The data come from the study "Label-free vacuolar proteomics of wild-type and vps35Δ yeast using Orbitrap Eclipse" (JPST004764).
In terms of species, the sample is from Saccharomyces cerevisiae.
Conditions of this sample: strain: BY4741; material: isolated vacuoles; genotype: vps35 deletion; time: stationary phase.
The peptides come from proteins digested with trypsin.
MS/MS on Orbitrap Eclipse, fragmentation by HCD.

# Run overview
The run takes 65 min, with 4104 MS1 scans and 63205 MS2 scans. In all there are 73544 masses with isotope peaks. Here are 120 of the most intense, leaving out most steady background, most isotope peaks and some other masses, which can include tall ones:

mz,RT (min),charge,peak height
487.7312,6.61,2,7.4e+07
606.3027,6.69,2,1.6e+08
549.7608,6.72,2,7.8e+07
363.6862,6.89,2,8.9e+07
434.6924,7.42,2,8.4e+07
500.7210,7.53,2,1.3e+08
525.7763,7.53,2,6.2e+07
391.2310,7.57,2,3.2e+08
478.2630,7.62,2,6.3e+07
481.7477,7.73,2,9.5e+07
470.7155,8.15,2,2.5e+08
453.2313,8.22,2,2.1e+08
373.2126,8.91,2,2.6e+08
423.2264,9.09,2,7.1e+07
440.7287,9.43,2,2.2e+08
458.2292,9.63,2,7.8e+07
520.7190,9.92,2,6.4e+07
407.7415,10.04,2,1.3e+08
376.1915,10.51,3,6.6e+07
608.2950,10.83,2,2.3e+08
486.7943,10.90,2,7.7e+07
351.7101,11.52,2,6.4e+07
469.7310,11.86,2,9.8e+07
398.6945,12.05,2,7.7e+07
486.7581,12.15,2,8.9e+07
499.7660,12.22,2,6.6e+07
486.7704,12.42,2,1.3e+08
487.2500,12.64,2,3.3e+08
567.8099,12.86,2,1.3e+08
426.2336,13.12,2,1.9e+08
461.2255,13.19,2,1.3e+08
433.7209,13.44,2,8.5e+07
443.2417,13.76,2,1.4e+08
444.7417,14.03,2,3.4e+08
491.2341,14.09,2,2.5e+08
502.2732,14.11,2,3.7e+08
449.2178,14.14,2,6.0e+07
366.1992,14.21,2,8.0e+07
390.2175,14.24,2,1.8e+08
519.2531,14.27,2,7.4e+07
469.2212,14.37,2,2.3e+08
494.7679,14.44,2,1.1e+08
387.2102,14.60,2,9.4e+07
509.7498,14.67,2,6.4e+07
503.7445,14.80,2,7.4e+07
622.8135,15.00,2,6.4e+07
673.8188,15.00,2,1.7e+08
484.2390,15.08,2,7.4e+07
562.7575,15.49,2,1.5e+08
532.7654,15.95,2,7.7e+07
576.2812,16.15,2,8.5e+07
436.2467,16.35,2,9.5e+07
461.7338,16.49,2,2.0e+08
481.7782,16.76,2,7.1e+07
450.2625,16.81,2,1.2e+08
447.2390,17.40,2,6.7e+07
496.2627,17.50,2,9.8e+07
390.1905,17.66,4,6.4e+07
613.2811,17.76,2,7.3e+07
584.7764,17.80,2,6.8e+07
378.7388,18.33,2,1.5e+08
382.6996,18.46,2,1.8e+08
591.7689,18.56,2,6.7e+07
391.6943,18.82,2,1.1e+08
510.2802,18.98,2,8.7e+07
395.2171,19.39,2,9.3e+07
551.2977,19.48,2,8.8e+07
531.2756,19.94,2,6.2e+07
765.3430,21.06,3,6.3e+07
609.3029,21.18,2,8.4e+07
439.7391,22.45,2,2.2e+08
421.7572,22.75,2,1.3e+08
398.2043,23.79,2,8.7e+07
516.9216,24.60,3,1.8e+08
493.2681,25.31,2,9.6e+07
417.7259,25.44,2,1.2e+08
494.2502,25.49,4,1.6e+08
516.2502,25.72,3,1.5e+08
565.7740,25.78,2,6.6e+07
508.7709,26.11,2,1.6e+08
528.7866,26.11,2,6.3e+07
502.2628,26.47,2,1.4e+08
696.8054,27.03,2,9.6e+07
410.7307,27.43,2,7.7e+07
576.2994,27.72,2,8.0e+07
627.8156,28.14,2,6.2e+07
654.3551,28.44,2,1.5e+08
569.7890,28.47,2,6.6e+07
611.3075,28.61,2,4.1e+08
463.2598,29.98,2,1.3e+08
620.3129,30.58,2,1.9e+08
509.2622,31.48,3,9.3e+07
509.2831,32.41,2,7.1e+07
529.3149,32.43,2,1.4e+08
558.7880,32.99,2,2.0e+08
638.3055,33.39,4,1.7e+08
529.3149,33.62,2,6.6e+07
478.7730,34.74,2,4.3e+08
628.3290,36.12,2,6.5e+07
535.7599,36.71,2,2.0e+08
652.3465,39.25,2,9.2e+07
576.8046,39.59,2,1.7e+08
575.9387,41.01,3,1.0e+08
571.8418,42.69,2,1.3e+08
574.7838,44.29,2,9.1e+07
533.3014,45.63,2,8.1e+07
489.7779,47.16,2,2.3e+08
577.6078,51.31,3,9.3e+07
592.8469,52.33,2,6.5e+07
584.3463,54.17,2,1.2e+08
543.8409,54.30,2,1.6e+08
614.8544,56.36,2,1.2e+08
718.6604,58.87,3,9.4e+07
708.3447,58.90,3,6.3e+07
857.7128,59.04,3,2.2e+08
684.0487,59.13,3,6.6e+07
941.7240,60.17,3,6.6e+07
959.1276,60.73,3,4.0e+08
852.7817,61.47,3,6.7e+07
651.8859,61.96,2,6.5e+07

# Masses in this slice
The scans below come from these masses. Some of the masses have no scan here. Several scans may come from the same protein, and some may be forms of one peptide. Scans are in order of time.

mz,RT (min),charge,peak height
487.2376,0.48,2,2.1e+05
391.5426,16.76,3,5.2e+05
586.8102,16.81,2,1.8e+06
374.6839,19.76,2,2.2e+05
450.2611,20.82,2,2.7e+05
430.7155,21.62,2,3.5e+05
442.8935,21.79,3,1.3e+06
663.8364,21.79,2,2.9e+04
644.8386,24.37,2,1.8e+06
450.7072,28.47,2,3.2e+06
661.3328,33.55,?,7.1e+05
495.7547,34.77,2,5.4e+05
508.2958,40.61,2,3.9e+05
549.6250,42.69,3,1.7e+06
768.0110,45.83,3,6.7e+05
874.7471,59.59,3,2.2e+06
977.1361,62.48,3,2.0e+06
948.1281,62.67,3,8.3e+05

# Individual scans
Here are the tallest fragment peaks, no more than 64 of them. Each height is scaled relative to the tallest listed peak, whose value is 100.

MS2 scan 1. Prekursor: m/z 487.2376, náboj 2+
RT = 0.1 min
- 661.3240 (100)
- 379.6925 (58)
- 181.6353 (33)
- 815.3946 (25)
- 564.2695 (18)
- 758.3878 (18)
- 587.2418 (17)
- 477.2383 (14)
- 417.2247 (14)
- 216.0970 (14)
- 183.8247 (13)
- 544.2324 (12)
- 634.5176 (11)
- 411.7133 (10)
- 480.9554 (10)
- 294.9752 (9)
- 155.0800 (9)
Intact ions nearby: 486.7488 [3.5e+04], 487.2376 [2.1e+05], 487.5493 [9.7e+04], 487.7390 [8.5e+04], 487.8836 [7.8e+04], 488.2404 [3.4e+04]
Fragment assignments: {"477.2383": "y4", "564.2695": "y5", "661.3240": "y6", "758.3878": "y7", "379.6925": "y7^2+", "815.3946": "y8", "216.0970": "b3", "155.0800": "int GP"}
Candidates, best first:
- SAGPPSTSNR, confident, 99%
From: Cruciform DNA-recognizing protein 1 (CRP1, P38845)

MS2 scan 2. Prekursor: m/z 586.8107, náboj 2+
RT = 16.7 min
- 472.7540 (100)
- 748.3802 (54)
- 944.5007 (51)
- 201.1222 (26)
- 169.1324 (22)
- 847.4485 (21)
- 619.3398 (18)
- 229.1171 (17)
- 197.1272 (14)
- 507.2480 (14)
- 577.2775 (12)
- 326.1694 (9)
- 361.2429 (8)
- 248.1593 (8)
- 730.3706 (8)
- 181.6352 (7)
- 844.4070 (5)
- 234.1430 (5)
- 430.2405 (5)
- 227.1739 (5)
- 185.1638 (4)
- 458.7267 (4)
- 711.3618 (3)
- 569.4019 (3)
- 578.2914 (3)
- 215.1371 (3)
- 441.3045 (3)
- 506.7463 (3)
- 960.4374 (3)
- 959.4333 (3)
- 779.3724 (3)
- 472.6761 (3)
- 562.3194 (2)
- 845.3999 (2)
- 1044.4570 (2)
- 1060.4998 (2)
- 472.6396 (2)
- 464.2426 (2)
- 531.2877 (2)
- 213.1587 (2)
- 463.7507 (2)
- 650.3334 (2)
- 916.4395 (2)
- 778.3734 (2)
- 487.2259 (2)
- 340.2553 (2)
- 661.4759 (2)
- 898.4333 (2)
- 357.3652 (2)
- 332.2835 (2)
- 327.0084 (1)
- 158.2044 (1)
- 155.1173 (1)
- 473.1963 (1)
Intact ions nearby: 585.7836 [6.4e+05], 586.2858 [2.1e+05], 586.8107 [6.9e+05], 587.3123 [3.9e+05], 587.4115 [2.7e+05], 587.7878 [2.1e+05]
Fragment assignments: {"234.1430": "y2", "562.3194": "y5", "619.3398": "y6", "748.3802": "y7", "847.4485": "y8", "944.5007": "y9", "472.7540": "y9^2+", "229.1171": "b2", "326.1694": "b3", "730.3706": "y7-H2O", "463.7507": "y9-H2O^2+", "464.2426": "y9-NH3^2+", "201.1222": "a2", "578.2914": "precursor-NH3^2+", "169.1324": "int PV-CO", "197.1272": "int PV"}
Candidates, best first:
- VEPVEGSLQSK, confident, 99%
From: Cruciform DNA-recognizing protein 1 (CRP1, P38845)

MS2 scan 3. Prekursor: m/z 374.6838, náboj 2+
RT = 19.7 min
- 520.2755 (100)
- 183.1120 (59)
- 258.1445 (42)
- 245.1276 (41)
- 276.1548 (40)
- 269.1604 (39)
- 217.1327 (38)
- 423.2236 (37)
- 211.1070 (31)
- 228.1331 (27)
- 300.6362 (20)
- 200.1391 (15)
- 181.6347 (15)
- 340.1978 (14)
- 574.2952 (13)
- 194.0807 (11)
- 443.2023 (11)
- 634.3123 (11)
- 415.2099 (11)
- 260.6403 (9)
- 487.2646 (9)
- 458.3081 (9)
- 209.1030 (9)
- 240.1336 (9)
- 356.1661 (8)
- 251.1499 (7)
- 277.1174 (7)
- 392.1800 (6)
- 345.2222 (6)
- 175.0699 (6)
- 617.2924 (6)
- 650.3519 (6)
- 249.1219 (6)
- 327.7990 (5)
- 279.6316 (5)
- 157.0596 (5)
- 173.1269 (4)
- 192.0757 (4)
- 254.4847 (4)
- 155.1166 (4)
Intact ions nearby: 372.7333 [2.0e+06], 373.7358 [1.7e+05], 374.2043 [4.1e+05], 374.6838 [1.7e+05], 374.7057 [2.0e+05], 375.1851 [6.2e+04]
Fragment assignments: {"269.1604": "y2", "340.1978": "y3", "487.2646": "y4", "574.2952": "y5", "175.0699": "b2", "251.1499": "y2-H2O", "157.0596": "b2-H2O"}
Candidates, best first:
- SSSFAHL, leaning, 75%
From: Heat shock protein 42 (HSP42, Q12329), if the peptide is right

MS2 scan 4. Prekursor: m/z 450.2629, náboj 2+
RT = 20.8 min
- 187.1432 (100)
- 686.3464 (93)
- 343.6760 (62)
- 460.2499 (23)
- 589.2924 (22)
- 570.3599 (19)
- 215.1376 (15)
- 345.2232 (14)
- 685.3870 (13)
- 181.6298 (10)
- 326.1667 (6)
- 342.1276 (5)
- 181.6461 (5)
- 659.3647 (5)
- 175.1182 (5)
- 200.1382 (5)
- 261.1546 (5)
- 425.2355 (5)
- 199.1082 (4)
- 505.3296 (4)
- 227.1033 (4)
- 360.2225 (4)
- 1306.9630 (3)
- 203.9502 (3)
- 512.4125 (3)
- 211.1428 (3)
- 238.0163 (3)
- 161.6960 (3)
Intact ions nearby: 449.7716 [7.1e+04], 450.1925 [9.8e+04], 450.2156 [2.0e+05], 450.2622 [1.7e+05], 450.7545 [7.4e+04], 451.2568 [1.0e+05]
Fragment assignments: {"261.1546": "y2", "360.2225": "y3", "570.3599": "y5", "685.3870": "y6", "215.1376": "b2", "187.1432": "a2", "326.1667": "int LDP", "425.2355": "int DPIV"}
Candidates, best first:
- TLDPIVNK, confident, 98%
From: Cruciform DNA-recognizing protein 1 (CRP1, P38845)

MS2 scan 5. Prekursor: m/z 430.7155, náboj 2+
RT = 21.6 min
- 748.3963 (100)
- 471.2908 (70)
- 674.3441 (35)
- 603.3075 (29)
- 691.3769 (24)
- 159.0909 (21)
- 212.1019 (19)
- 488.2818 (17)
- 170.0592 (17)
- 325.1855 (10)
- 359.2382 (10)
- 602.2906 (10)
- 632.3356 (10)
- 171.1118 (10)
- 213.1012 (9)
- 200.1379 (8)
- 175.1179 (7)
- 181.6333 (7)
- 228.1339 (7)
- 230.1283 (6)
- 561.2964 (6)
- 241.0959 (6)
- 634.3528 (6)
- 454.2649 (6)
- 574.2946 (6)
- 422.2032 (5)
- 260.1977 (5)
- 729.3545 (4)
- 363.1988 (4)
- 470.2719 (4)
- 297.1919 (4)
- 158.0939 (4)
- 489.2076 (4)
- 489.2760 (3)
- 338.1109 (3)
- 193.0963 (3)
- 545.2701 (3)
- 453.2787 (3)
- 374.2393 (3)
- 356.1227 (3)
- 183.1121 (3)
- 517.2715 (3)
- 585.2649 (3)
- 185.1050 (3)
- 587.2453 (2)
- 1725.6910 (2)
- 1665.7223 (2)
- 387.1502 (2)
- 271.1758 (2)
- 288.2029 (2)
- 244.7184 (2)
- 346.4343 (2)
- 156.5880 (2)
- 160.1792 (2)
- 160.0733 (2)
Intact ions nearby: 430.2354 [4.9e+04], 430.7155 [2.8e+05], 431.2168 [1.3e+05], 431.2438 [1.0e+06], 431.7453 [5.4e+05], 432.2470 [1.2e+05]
Fragment assignments: {"175.1179": "y1", "288.2029": "y2", "359.2382": "y3", "488.2818": "y4", "603.3075": "y5", "674.3441": "y6", "158.0939": "y1-NH3", "271.1758": "y2-NH3", "470.2719": "y4-H2O", "230.1283": "a2", "422.2032": "precursor-NH3^2+", "387.1502": "int ADEA", "159.0909": "imm. W"}
Candidates, best first:
- WADEALR, confident, 99%
From: GTP-binding protein RHO2 (RHO2, P06781)
Further peaks fit a co-eluting peptide: LGGYPNIK/2 at m/z 431.24, with b2 171.1118, b3 228.1339, y2 260.1977, y3 374.2393, y4 471.2908, b6 602.2906, y5 634.3528, y6 691.3769, y7 748.3963

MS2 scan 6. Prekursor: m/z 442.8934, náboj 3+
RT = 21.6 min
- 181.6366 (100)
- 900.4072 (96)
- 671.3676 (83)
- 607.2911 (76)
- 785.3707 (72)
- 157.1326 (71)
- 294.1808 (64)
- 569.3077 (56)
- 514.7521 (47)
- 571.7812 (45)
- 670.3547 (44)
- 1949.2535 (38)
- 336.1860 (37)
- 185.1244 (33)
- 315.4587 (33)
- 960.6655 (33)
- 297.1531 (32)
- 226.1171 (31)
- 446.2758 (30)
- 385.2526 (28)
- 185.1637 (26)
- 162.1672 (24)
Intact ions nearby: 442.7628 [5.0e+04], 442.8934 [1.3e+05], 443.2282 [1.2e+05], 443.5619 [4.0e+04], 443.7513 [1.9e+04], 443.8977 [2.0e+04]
Fragment assignments: {"294.1808": "y2", "569.3077": "y4", "670.3547": "y5", "785.3707": "y6", "900.4072": "y7", "514.7521": "y8^2+", "571.7812": "y9^2+", "607.2911": "y10^2+", "157.1326": "a2"}
Candidates, best first:
- LANKDDTFQFK, confident, 99%
From: Cruciform DNA-recognizing protein 1 (CRP1, P38845)

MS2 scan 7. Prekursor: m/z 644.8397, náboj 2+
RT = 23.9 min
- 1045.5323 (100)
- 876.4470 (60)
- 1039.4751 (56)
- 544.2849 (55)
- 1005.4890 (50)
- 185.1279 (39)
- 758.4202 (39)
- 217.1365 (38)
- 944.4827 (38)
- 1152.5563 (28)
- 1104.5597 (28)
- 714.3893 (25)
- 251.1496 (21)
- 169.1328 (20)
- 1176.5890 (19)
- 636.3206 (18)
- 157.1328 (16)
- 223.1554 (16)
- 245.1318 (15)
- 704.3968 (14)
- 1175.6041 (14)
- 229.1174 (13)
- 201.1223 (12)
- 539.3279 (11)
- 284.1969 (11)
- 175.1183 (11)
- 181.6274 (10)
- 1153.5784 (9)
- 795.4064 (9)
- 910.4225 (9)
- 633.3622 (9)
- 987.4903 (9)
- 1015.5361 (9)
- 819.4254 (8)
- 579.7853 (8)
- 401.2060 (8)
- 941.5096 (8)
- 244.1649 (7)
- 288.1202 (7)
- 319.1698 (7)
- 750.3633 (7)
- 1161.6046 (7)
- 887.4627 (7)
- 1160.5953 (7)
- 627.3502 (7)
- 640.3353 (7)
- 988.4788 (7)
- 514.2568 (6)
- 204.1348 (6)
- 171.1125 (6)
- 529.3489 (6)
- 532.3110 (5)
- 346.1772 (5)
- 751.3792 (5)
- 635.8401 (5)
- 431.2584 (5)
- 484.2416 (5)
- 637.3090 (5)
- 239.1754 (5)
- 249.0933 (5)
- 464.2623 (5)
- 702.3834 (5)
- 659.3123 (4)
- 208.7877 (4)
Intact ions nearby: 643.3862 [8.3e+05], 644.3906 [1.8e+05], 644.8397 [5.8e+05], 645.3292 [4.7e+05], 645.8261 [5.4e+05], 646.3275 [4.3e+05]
Fragment assignments: {"204.1348": "y2", "431.2584": "y4", "532.3110": "y5", "633.3622": "y6", "704.3968": "y7", "819.4254": "y8", "876.4470": "y9", "1005.4890": "y10", "1104.5597": "y11", "1175.6041": "y12", "185.1279": "b2", "284.1969": "b3", "401.2060": "y8-H2O^2+", "579.7853": "y12-NH3^2+", "157.1328": "a2", "635.8401": "precursor-H2O^2+", "288.1202": "int DAT"}
Candidates, best first:
- IAVEGDATTNLGK, confident, 99%
From: Acetolactate synthase catalytic subunit, mitochondrial (ILV2, P07342)

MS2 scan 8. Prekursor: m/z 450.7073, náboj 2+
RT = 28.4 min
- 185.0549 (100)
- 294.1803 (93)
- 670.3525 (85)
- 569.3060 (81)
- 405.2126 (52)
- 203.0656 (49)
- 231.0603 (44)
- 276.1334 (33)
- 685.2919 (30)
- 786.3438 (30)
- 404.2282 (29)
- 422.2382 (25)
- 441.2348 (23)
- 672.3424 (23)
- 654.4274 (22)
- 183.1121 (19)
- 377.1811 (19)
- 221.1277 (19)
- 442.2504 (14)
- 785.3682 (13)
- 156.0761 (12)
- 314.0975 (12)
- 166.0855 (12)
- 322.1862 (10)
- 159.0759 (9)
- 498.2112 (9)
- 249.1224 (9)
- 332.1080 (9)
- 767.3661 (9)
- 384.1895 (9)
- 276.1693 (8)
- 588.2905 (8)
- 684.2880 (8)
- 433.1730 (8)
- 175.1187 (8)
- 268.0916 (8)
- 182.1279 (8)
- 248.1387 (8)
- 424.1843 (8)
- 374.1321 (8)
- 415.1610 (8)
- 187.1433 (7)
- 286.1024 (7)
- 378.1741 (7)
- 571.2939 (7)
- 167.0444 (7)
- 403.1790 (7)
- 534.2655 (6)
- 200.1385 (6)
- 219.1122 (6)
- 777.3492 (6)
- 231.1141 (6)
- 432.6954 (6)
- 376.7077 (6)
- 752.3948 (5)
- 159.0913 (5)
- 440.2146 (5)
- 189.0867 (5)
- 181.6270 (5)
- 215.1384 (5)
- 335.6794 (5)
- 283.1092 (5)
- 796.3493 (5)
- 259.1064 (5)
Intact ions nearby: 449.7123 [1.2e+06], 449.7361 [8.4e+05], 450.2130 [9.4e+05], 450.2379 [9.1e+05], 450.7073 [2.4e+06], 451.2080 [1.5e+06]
Compared with scan 6, the neutral mass is about 426.26 Da lighter. Shared peaks include scan 6's y2, y4 and y5.
Fragment assignments: {"294.1803": "y2", "422.2382": "y3", "569.3060": "y4", "670.3525": "y5", "335.6794": "y5^2+", "231.0603": "b2", "332.1080": "b3", "276.1693": "y2-H2O", "404.2282": "y3-H2O", "405.2126": "y3-NH3", "767.3661": "y6-H2O", "384.1895": "y6-H2O^2+", "314.0975": "b3-H2O", "203.0656": "a2", "221.1277": "int TF-CO", "231.1141": "int TF-H2O", "248.1387": "int FQ-CO", "249.1224": "int TF", "276.1334": "int FQ", "377.1811": "int TFQ"}
Candidates, best first:
- DDTFQFK, confident, 99%
From: Cruciform DNA-recognizing protein 1 (CRP1, P38845)

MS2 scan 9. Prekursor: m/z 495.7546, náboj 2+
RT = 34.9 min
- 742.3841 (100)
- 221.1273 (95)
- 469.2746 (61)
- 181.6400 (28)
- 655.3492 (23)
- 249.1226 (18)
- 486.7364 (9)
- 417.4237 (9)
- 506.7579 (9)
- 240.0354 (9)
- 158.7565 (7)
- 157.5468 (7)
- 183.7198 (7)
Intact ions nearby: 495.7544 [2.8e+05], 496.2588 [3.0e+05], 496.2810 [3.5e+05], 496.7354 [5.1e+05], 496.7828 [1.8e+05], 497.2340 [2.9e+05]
Fragment assignments: {"469.2746": "y5", "655.3492": "y6", "742.3841": "y7", "249.1226": "b2", "221.1273": "a2"}
Candidates, best first:
- TFSWPAGPK, fairly confident, 85%
From: Cruciform DNA-recognizing protein 1 (CRP1, P38845)

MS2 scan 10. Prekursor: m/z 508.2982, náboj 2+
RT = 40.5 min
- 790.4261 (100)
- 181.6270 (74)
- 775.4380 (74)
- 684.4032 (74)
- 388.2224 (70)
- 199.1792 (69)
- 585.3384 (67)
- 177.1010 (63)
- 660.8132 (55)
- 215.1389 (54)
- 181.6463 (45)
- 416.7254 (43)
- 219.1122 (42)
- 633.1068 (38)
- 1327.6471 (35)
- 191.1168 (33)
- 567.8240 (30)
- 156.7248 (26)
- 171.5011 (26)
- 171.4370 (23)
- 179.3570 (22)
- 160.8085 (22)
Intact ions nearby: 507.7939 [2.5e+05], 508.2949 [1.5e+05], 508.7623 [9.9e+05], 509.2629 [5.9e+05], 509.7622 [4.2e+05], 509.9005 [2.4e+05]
Fragment assignments: {"585.3384": "y5", "684.4032": "y6", "219.1122": "b2", "191.1168": "a2"}
Candidates, best first:
- FAIVAEPLR, leaning, 80%
From: Something about silencing protein 4 (SAS4, Q04003), if the peptide is right

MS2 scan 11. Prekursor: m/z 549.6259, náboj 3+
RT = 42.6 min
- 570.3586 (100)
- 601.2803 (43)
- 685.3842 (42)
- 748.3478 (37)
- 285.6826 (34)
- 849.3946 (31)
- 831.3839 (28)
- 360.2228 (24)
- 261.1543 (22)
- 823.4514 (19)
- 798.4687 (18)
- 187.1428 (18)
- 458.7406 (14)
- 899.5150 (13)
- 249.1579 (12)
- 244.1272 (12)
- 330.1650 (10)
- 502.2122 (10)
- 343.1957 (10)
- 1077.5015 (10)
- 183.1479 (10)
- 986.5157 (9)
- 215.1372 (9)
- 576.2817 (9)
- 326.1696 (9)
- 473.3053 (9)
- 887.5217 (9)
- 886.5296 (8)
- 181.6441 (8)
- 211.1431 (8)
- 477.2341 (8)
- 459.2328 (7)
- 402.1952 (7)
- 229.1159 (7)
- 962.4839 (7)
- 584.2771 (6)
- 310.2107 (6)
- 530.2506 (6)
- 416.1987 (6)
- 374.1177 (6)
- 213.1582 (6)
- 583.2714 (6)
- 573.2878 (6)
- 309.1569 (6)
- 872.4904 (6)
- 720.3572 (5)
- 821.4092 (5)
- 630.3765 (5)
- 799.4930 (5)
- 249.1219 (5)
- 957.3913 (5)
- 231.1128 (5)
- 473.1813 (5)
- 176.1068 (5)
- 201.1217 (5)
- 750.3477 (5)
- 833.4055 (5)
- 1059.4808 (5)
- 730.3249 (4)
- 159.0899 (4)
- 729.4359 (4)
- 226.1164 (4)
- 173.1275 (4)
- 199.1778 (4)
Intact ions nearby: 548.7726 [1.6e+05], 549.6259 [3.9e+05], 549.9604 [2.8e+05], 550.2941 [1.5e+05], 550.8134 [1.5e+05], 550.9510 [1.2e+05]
Against scan 4, the neutral mass is about 747.34 Da heavier. The peaks in common include that scan's y2, y3, y5 and y6. Moved by the same mass: that scan's b2 to 962.4839 (b8 here).
Fragment assignments: {"261.1543": "y2", "360.2228": "y3", "473.3053": "y4", "570.3586": "y5", "285.6826": "y5^2+", "685.3842": "y6", "343.1957": "y6^2+", "798.4687": "y7", "899.5150": "y8", "244.1272": "b2", "502.2122": "b4", "601.2803": "b5", "748.3478": "b6", "849.3946": "b7", "962.4839": "b8", "1077.5015": "b9", "226.1164": "b2-H2O", "583.2714": "b5-H2O", "831.3839": "b7-H2O", "416.1987": "b7-H2O^2+", "530.2506": "b9-H2O^2+", "573.2878": "a5", "720.3572": "a6", "183.1479": "int PI-CO", "187.1428": "int TL-CO", "201.1217": "int EV-CO", "211.1431": "int PI", "213.1582": "int IV", "215.1372": "int TL", "229.1159": "int EV", "231.1128": "int FT-H2O", "249.1219": "int FT", "310.2107": "int PIV", "326.1696": "int LDP", "330.1650": "int TLD", "374.1177": "int DEE", "477.2341": "int EVFT"}
Candidates, best first:
- KDEEVFTLDPIVNK, confident, 99%
From: Cruciform DNA-recognizing protein 1 (CRP1, P38845)

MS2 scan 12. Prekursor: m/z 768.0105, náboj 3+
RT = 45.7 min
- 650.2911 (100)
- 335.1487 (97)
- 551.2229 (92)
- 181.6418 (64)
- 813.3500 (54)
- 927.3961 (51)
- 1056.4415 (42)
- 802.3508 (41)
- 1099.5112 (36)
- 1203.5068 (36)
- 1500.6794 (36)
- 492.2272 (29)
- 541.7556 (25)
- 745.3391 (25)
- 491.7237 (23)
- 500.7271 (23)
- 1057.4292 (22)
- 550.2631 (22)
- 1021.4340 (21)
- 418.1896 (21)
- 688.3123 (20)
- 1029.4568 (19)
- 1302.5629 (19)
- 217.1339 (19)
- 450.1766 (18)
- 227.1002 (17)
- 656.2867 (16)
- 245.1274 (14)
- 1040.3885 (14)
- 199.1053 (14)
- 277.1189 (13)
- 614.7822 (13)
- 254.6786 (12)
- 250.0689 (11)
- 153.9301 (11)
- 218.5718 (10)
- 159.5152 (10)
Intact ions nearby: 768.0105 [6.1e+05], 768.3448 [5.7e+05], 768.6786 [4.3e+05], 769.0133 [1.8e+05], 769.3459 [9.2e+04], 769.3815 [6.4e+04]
Fragment assignments: {"335.1487": "y2", "450.1766": "y3", "551.2229": "y4", "650.2911": "y5", "813.3500": "y6", "927.3961": "y7", "1056.4415": "y8", "1203.5068": "y9", "1302.5629": "y10", "1500.6794": "y12", "1029.4568": "y16^2+", "245.1274": "b2", "802.3508": "b6", "500.7271": "b8^2+", "1099.5112": "b9", "550.2631": "b9^2+", "688.3123": "b11^2+", "745.3391": "b12^2+", "491.7237": "b8-H2O^2+", "541.7556": "b9-NH3^2+", "614.7822": "b10-H2O^2+", "217.1339": "a2", "199.1053": "int PT", "227.1002": "int PE", "277.1189": "int FE"}
Candidates, best first:
- FPEQYHPTVFENYVTDC[Carbamidomethyl]R, confident, 99%
From: GTP-binding protein RHO2 (RHO2, P06781)

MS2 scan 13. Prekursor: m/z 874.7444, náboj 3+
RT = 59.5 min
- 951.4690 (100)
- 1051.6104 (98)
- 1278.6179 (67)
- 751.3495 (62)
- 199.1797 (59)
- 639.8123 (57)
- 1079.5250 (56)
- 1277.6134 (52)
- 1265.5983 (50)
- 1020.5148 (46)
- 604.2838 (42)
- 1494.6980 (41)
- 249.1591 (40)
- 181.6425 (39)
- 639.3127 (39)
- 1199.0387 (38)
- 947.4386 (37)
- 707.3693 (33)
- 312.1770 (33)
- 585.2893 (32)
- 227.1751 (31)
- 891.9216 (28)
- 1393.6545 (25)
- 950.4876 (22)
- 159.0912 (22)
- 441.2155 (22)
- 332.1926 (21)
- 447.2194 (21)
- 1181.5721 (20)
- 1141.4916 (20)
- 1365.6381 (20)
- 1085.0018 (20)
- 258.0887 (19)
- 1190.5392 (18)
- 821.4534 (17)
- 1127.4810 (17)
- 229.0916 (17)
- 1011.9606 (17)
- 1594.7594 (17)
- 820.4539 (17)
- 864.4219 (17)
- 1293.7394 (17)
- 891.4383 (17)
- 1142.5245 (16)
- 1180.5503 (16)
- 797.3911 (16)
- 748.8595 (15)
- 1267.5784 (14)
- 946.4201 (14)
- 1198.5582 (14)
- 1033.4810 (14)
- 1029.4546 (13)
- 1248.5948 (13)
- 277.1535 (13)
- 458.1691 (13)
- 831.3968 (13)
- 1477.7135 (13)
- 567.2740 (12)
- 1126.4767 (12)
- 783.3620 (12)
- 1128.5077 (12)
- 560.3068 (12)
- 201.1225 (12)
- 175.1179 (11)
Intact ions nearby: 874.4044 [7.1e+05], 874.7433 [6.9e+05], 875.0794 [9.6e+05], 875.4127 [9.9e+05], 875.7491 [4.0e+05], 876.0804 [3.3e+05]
Fragment assignments: {"175.1179": "y1", "312.1770": "y2", "441.2155": "y3", "604.2838": "y4", "751.3495": "y5", "864.4219": "y6", "951.4690": "y7", "1079.5250": "y8", "1265.5983": "y9", "1393.6545": "y10", "1494.6980": "y11", "797.3911": "y12^2+", "891.4383": "y14^2+", "1198.5582": "y19^2+", "227.1751": "b2", "1029.4546": "b9", "1248.5948": "y9-NH3", "1477.7135": "y11-NH3", "567.2740": "b5-NH3", "199.1797": "a2", "159.0912": "imm. W"}
Candidates, best first:
- ILNNEEQGMVTQWQSLFYEHR, fairly confident, 90%
From: Acetolactate synthase catalytic subunit, mitochondrial (ILV2, P07342)

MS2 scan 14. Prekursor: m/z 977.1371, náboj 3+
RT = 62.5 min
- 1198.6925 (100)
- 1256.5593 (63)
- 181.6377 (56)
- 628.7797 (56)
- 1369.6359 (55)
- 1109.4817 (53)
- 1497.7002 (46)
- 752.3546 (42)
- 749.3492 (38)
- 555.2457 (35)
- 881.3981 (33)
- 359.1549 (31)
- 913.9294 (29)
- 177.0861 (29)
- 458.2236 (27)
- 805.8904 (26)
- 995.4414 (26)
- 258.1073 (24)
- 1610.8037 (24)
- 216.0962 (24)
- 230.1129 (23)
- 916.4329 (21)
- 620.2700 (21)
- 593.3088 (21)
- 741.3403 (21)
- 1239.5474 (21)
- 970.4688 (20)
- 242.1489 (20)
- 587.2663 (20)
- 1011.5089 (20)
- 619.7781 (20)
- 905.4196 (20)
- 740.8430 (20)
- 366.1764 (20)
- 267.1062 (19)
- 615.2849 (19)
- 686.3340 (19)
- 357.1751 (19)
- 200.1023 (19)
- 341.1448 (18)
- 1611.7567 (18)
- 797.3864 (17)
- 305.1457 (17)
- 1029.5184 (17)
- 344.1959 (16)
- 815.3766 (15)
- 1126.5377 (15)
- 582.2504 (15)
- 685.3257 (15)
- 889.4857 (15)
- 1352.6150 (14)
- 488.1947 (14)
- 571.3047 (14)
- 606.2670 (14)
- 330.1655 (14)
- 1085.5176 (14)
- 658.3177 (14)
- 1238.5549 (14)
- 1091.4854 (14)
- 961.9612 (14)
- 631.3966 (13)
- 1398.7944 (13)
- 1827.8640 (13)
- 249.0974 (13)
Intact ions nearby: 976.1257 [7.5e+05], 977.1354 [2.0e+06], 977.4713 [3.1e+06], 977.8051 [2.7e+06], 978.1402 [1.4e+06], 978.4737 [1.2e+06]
Fragment assignments: {"177.0861": "y2", "305.1457": "y4", "267.1062": "b2", "366.1764": "b3", "582.2504": "b5", "752.3546": "b7", "881.3981": "b8", "995.4414": "b9", "1109.4817": "b10", "555.2457": "b10^2+", "1256.5593": "b11", "628.7797": "b11^2+", "1369.6359": "b12", "685.3257": "b12^2+", "1497.7002": "b13", "749.3492": "b13^2+", "805.8904": "b14^2+", "913.9294": "b16^2+", "970.4688": "b17^2+", "216.0962": "y3-H2O", "249.0974": "b2-H2O", "619.7781": "b11-H2O^2+", "620.2700": "b11-NH3^2+", "1352.6150": "b12-NH3", "740.8430": "b13-NH3^2+", "797.3864": "b14-NH3^2+", "905.4196": "b16-NH3^2+", "961.9612": "b17-NH3^2+", "1126.5377": "b20-NH3^2+", "200.1023": "int AGA", "230.1129": "int TQ", "242.1489": "int LQ", "258.1073": "int QE", "330.1655": "int ITD", "341.1448": "int ETQ-H2O", "357.1751": "int IEN", "359.1549": "int ETQ", "458.2236": "int QITD", "488.1947": "int ETQE", "741.3403": "b13-NH3^2+ isotope"}
Candidates, best first:
- EHVSEGIENNFLQITDLVETQEVAGAS, confident, 99%
From: Cruciform DNA-recognizing protein 1 (CRP1, P38845)

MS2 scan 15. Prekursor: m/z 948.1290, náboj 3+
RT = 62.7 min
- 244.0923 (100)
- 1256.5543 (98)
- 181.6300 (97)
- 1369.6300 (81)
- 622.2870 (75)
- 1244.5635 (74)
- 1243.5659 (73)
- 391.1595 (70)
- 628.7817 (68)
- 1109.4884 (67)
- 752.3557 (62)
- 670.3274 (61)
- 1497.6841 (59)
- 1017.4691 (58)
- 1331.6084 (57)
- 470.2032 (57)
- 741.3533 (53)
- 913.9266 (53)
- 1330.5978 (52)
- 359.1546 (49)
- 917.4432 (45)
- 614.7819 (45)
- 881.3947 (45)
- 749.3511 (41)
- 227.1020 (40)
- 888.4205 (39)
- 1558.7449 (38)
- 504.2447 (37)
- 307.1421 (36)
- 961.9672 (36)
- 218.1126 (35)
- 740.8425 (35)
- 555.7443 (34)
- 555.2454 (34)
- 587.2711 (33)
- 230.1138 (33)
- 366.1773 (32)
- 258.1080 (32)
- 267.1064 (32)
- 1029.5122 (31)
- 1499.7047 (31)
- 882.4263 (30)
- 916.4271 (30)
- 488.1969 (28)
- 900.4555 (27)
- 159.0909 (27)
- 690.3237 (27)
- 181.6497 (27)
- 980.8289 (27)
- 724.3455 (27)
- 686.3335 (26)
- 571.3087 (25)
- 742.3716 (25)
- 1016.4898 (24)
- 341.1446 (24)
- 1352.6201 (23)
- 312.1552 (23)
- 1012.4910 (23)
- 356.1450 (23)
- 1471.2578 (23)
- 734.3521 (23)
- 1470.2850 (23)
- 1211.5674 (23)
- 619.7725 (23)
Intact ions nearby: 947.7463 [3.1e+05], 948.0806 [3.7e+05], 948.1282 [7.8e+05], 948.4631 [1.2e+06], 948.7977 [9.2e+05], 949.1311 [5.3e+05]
Compared with scan 14, this peptide measures about 87.02 Da lighter. Shared peaks include scan 14's b10, b10^2+, b11, b11^2+, b12, b13, b13^2+ and b16^2+.
Fragment assignments: {"218.1126": "y3", "267.1064": "b2", "366.1773": "b3", "752.3557": "b7", "881.3947": "b8", "1109.4884": "b10", "555.2454": "b10^2+", "1256.5543": "b11", "628.7817": "b11^2+", "1369.6300": "b12", "1497.6841": "b13", "749.3511": "b13^2+", "913.9266": "b16^2+", "734.3521": "b7-H2O", "619.7725": "b11-H2O^2+", "1352.6201": "b12-NH3", "740.8425": "b13-NH3^2+", "961.9672": "b17-NH3^2+", "341.1446": "int ETQ-H2O", "359.1546": "int ETQ", "488.1969": "int ETQE", "555.7443": "b10^2+ isotope"}
Candidates, best first:
- EHVSEGIENNFLQITDLVETQEVAGA, fairly confident, 90%
From: Cruciform DNA-recognizing protein 1 (CRP1, P38845)

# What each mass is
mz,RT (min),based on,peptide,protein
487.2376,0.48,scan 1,SAGPPSTSNR,CRP1
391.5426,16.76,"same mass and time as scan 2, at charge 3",VEPVEGSLQSK,CRP1
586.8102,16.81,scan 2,VEPVEGSLQSK,CRP1
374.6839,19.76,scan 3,SSSFAHL (uncertain),"HSP42, if the peptide is right"
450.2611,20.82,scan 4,TLDPIVNK,CRP1
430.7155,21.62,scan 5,WADEALR,RHO2
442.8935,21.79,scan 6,LANKDDTFQFK,CRP1
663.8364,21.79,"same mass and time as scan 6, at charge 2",LANKDDTFQFK,CRP1
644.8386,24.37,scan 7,IAVEGDATTNLGK,ILV2
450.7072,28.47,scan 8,DDTFQFK,CRP1
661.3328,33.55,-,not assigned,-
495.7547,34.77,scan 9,TFSWPAGPK,CRP1
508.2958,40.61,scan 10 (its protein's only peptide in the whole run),FAIVAEPLR (uncertain),"SAS4, if the peptide is right (rests on one peptide)"
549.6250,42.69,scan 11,KDEEVFTLDPIVNK,CRP1
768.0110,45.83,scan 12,FPEQYHPTVFENYVTDC[Carbamidomethyl]R,RHO2
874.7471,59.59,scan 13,ILNNEEQGMVTQWQSLFYEHR,ILV2
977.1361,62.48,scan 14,EHVSEGIENNFLQITDLVETQEVAGAS,CRP1
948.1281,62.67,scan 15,EHVSEGIENNFLQITDLVETQEVAGA,CRP1

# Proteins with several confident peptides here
- Scans 1, 2, 4, 6, 8, 9, 11, 14 and 15: 9 peptides of Cruciform DNA-recognizing protein 1 (CRP1, P38845). These scans cover residues 10-18, 51-61, 77-103, 119-128, 326-336 and 360-373 of its 465 residues.
- Scans 5 and 12: 2 peptides of GTP-binding protein RHO2 (RHO2, P06781). These scans cover residues 32-49 and 101-107 of its 192 residues.
- Scans 7 and 13: 2 peptides of Acetolactate synthase catalytic subunit, mitochondrial (ILV2, P07342). These scans cover residues 421-433 and 574-594 of its 687 residues.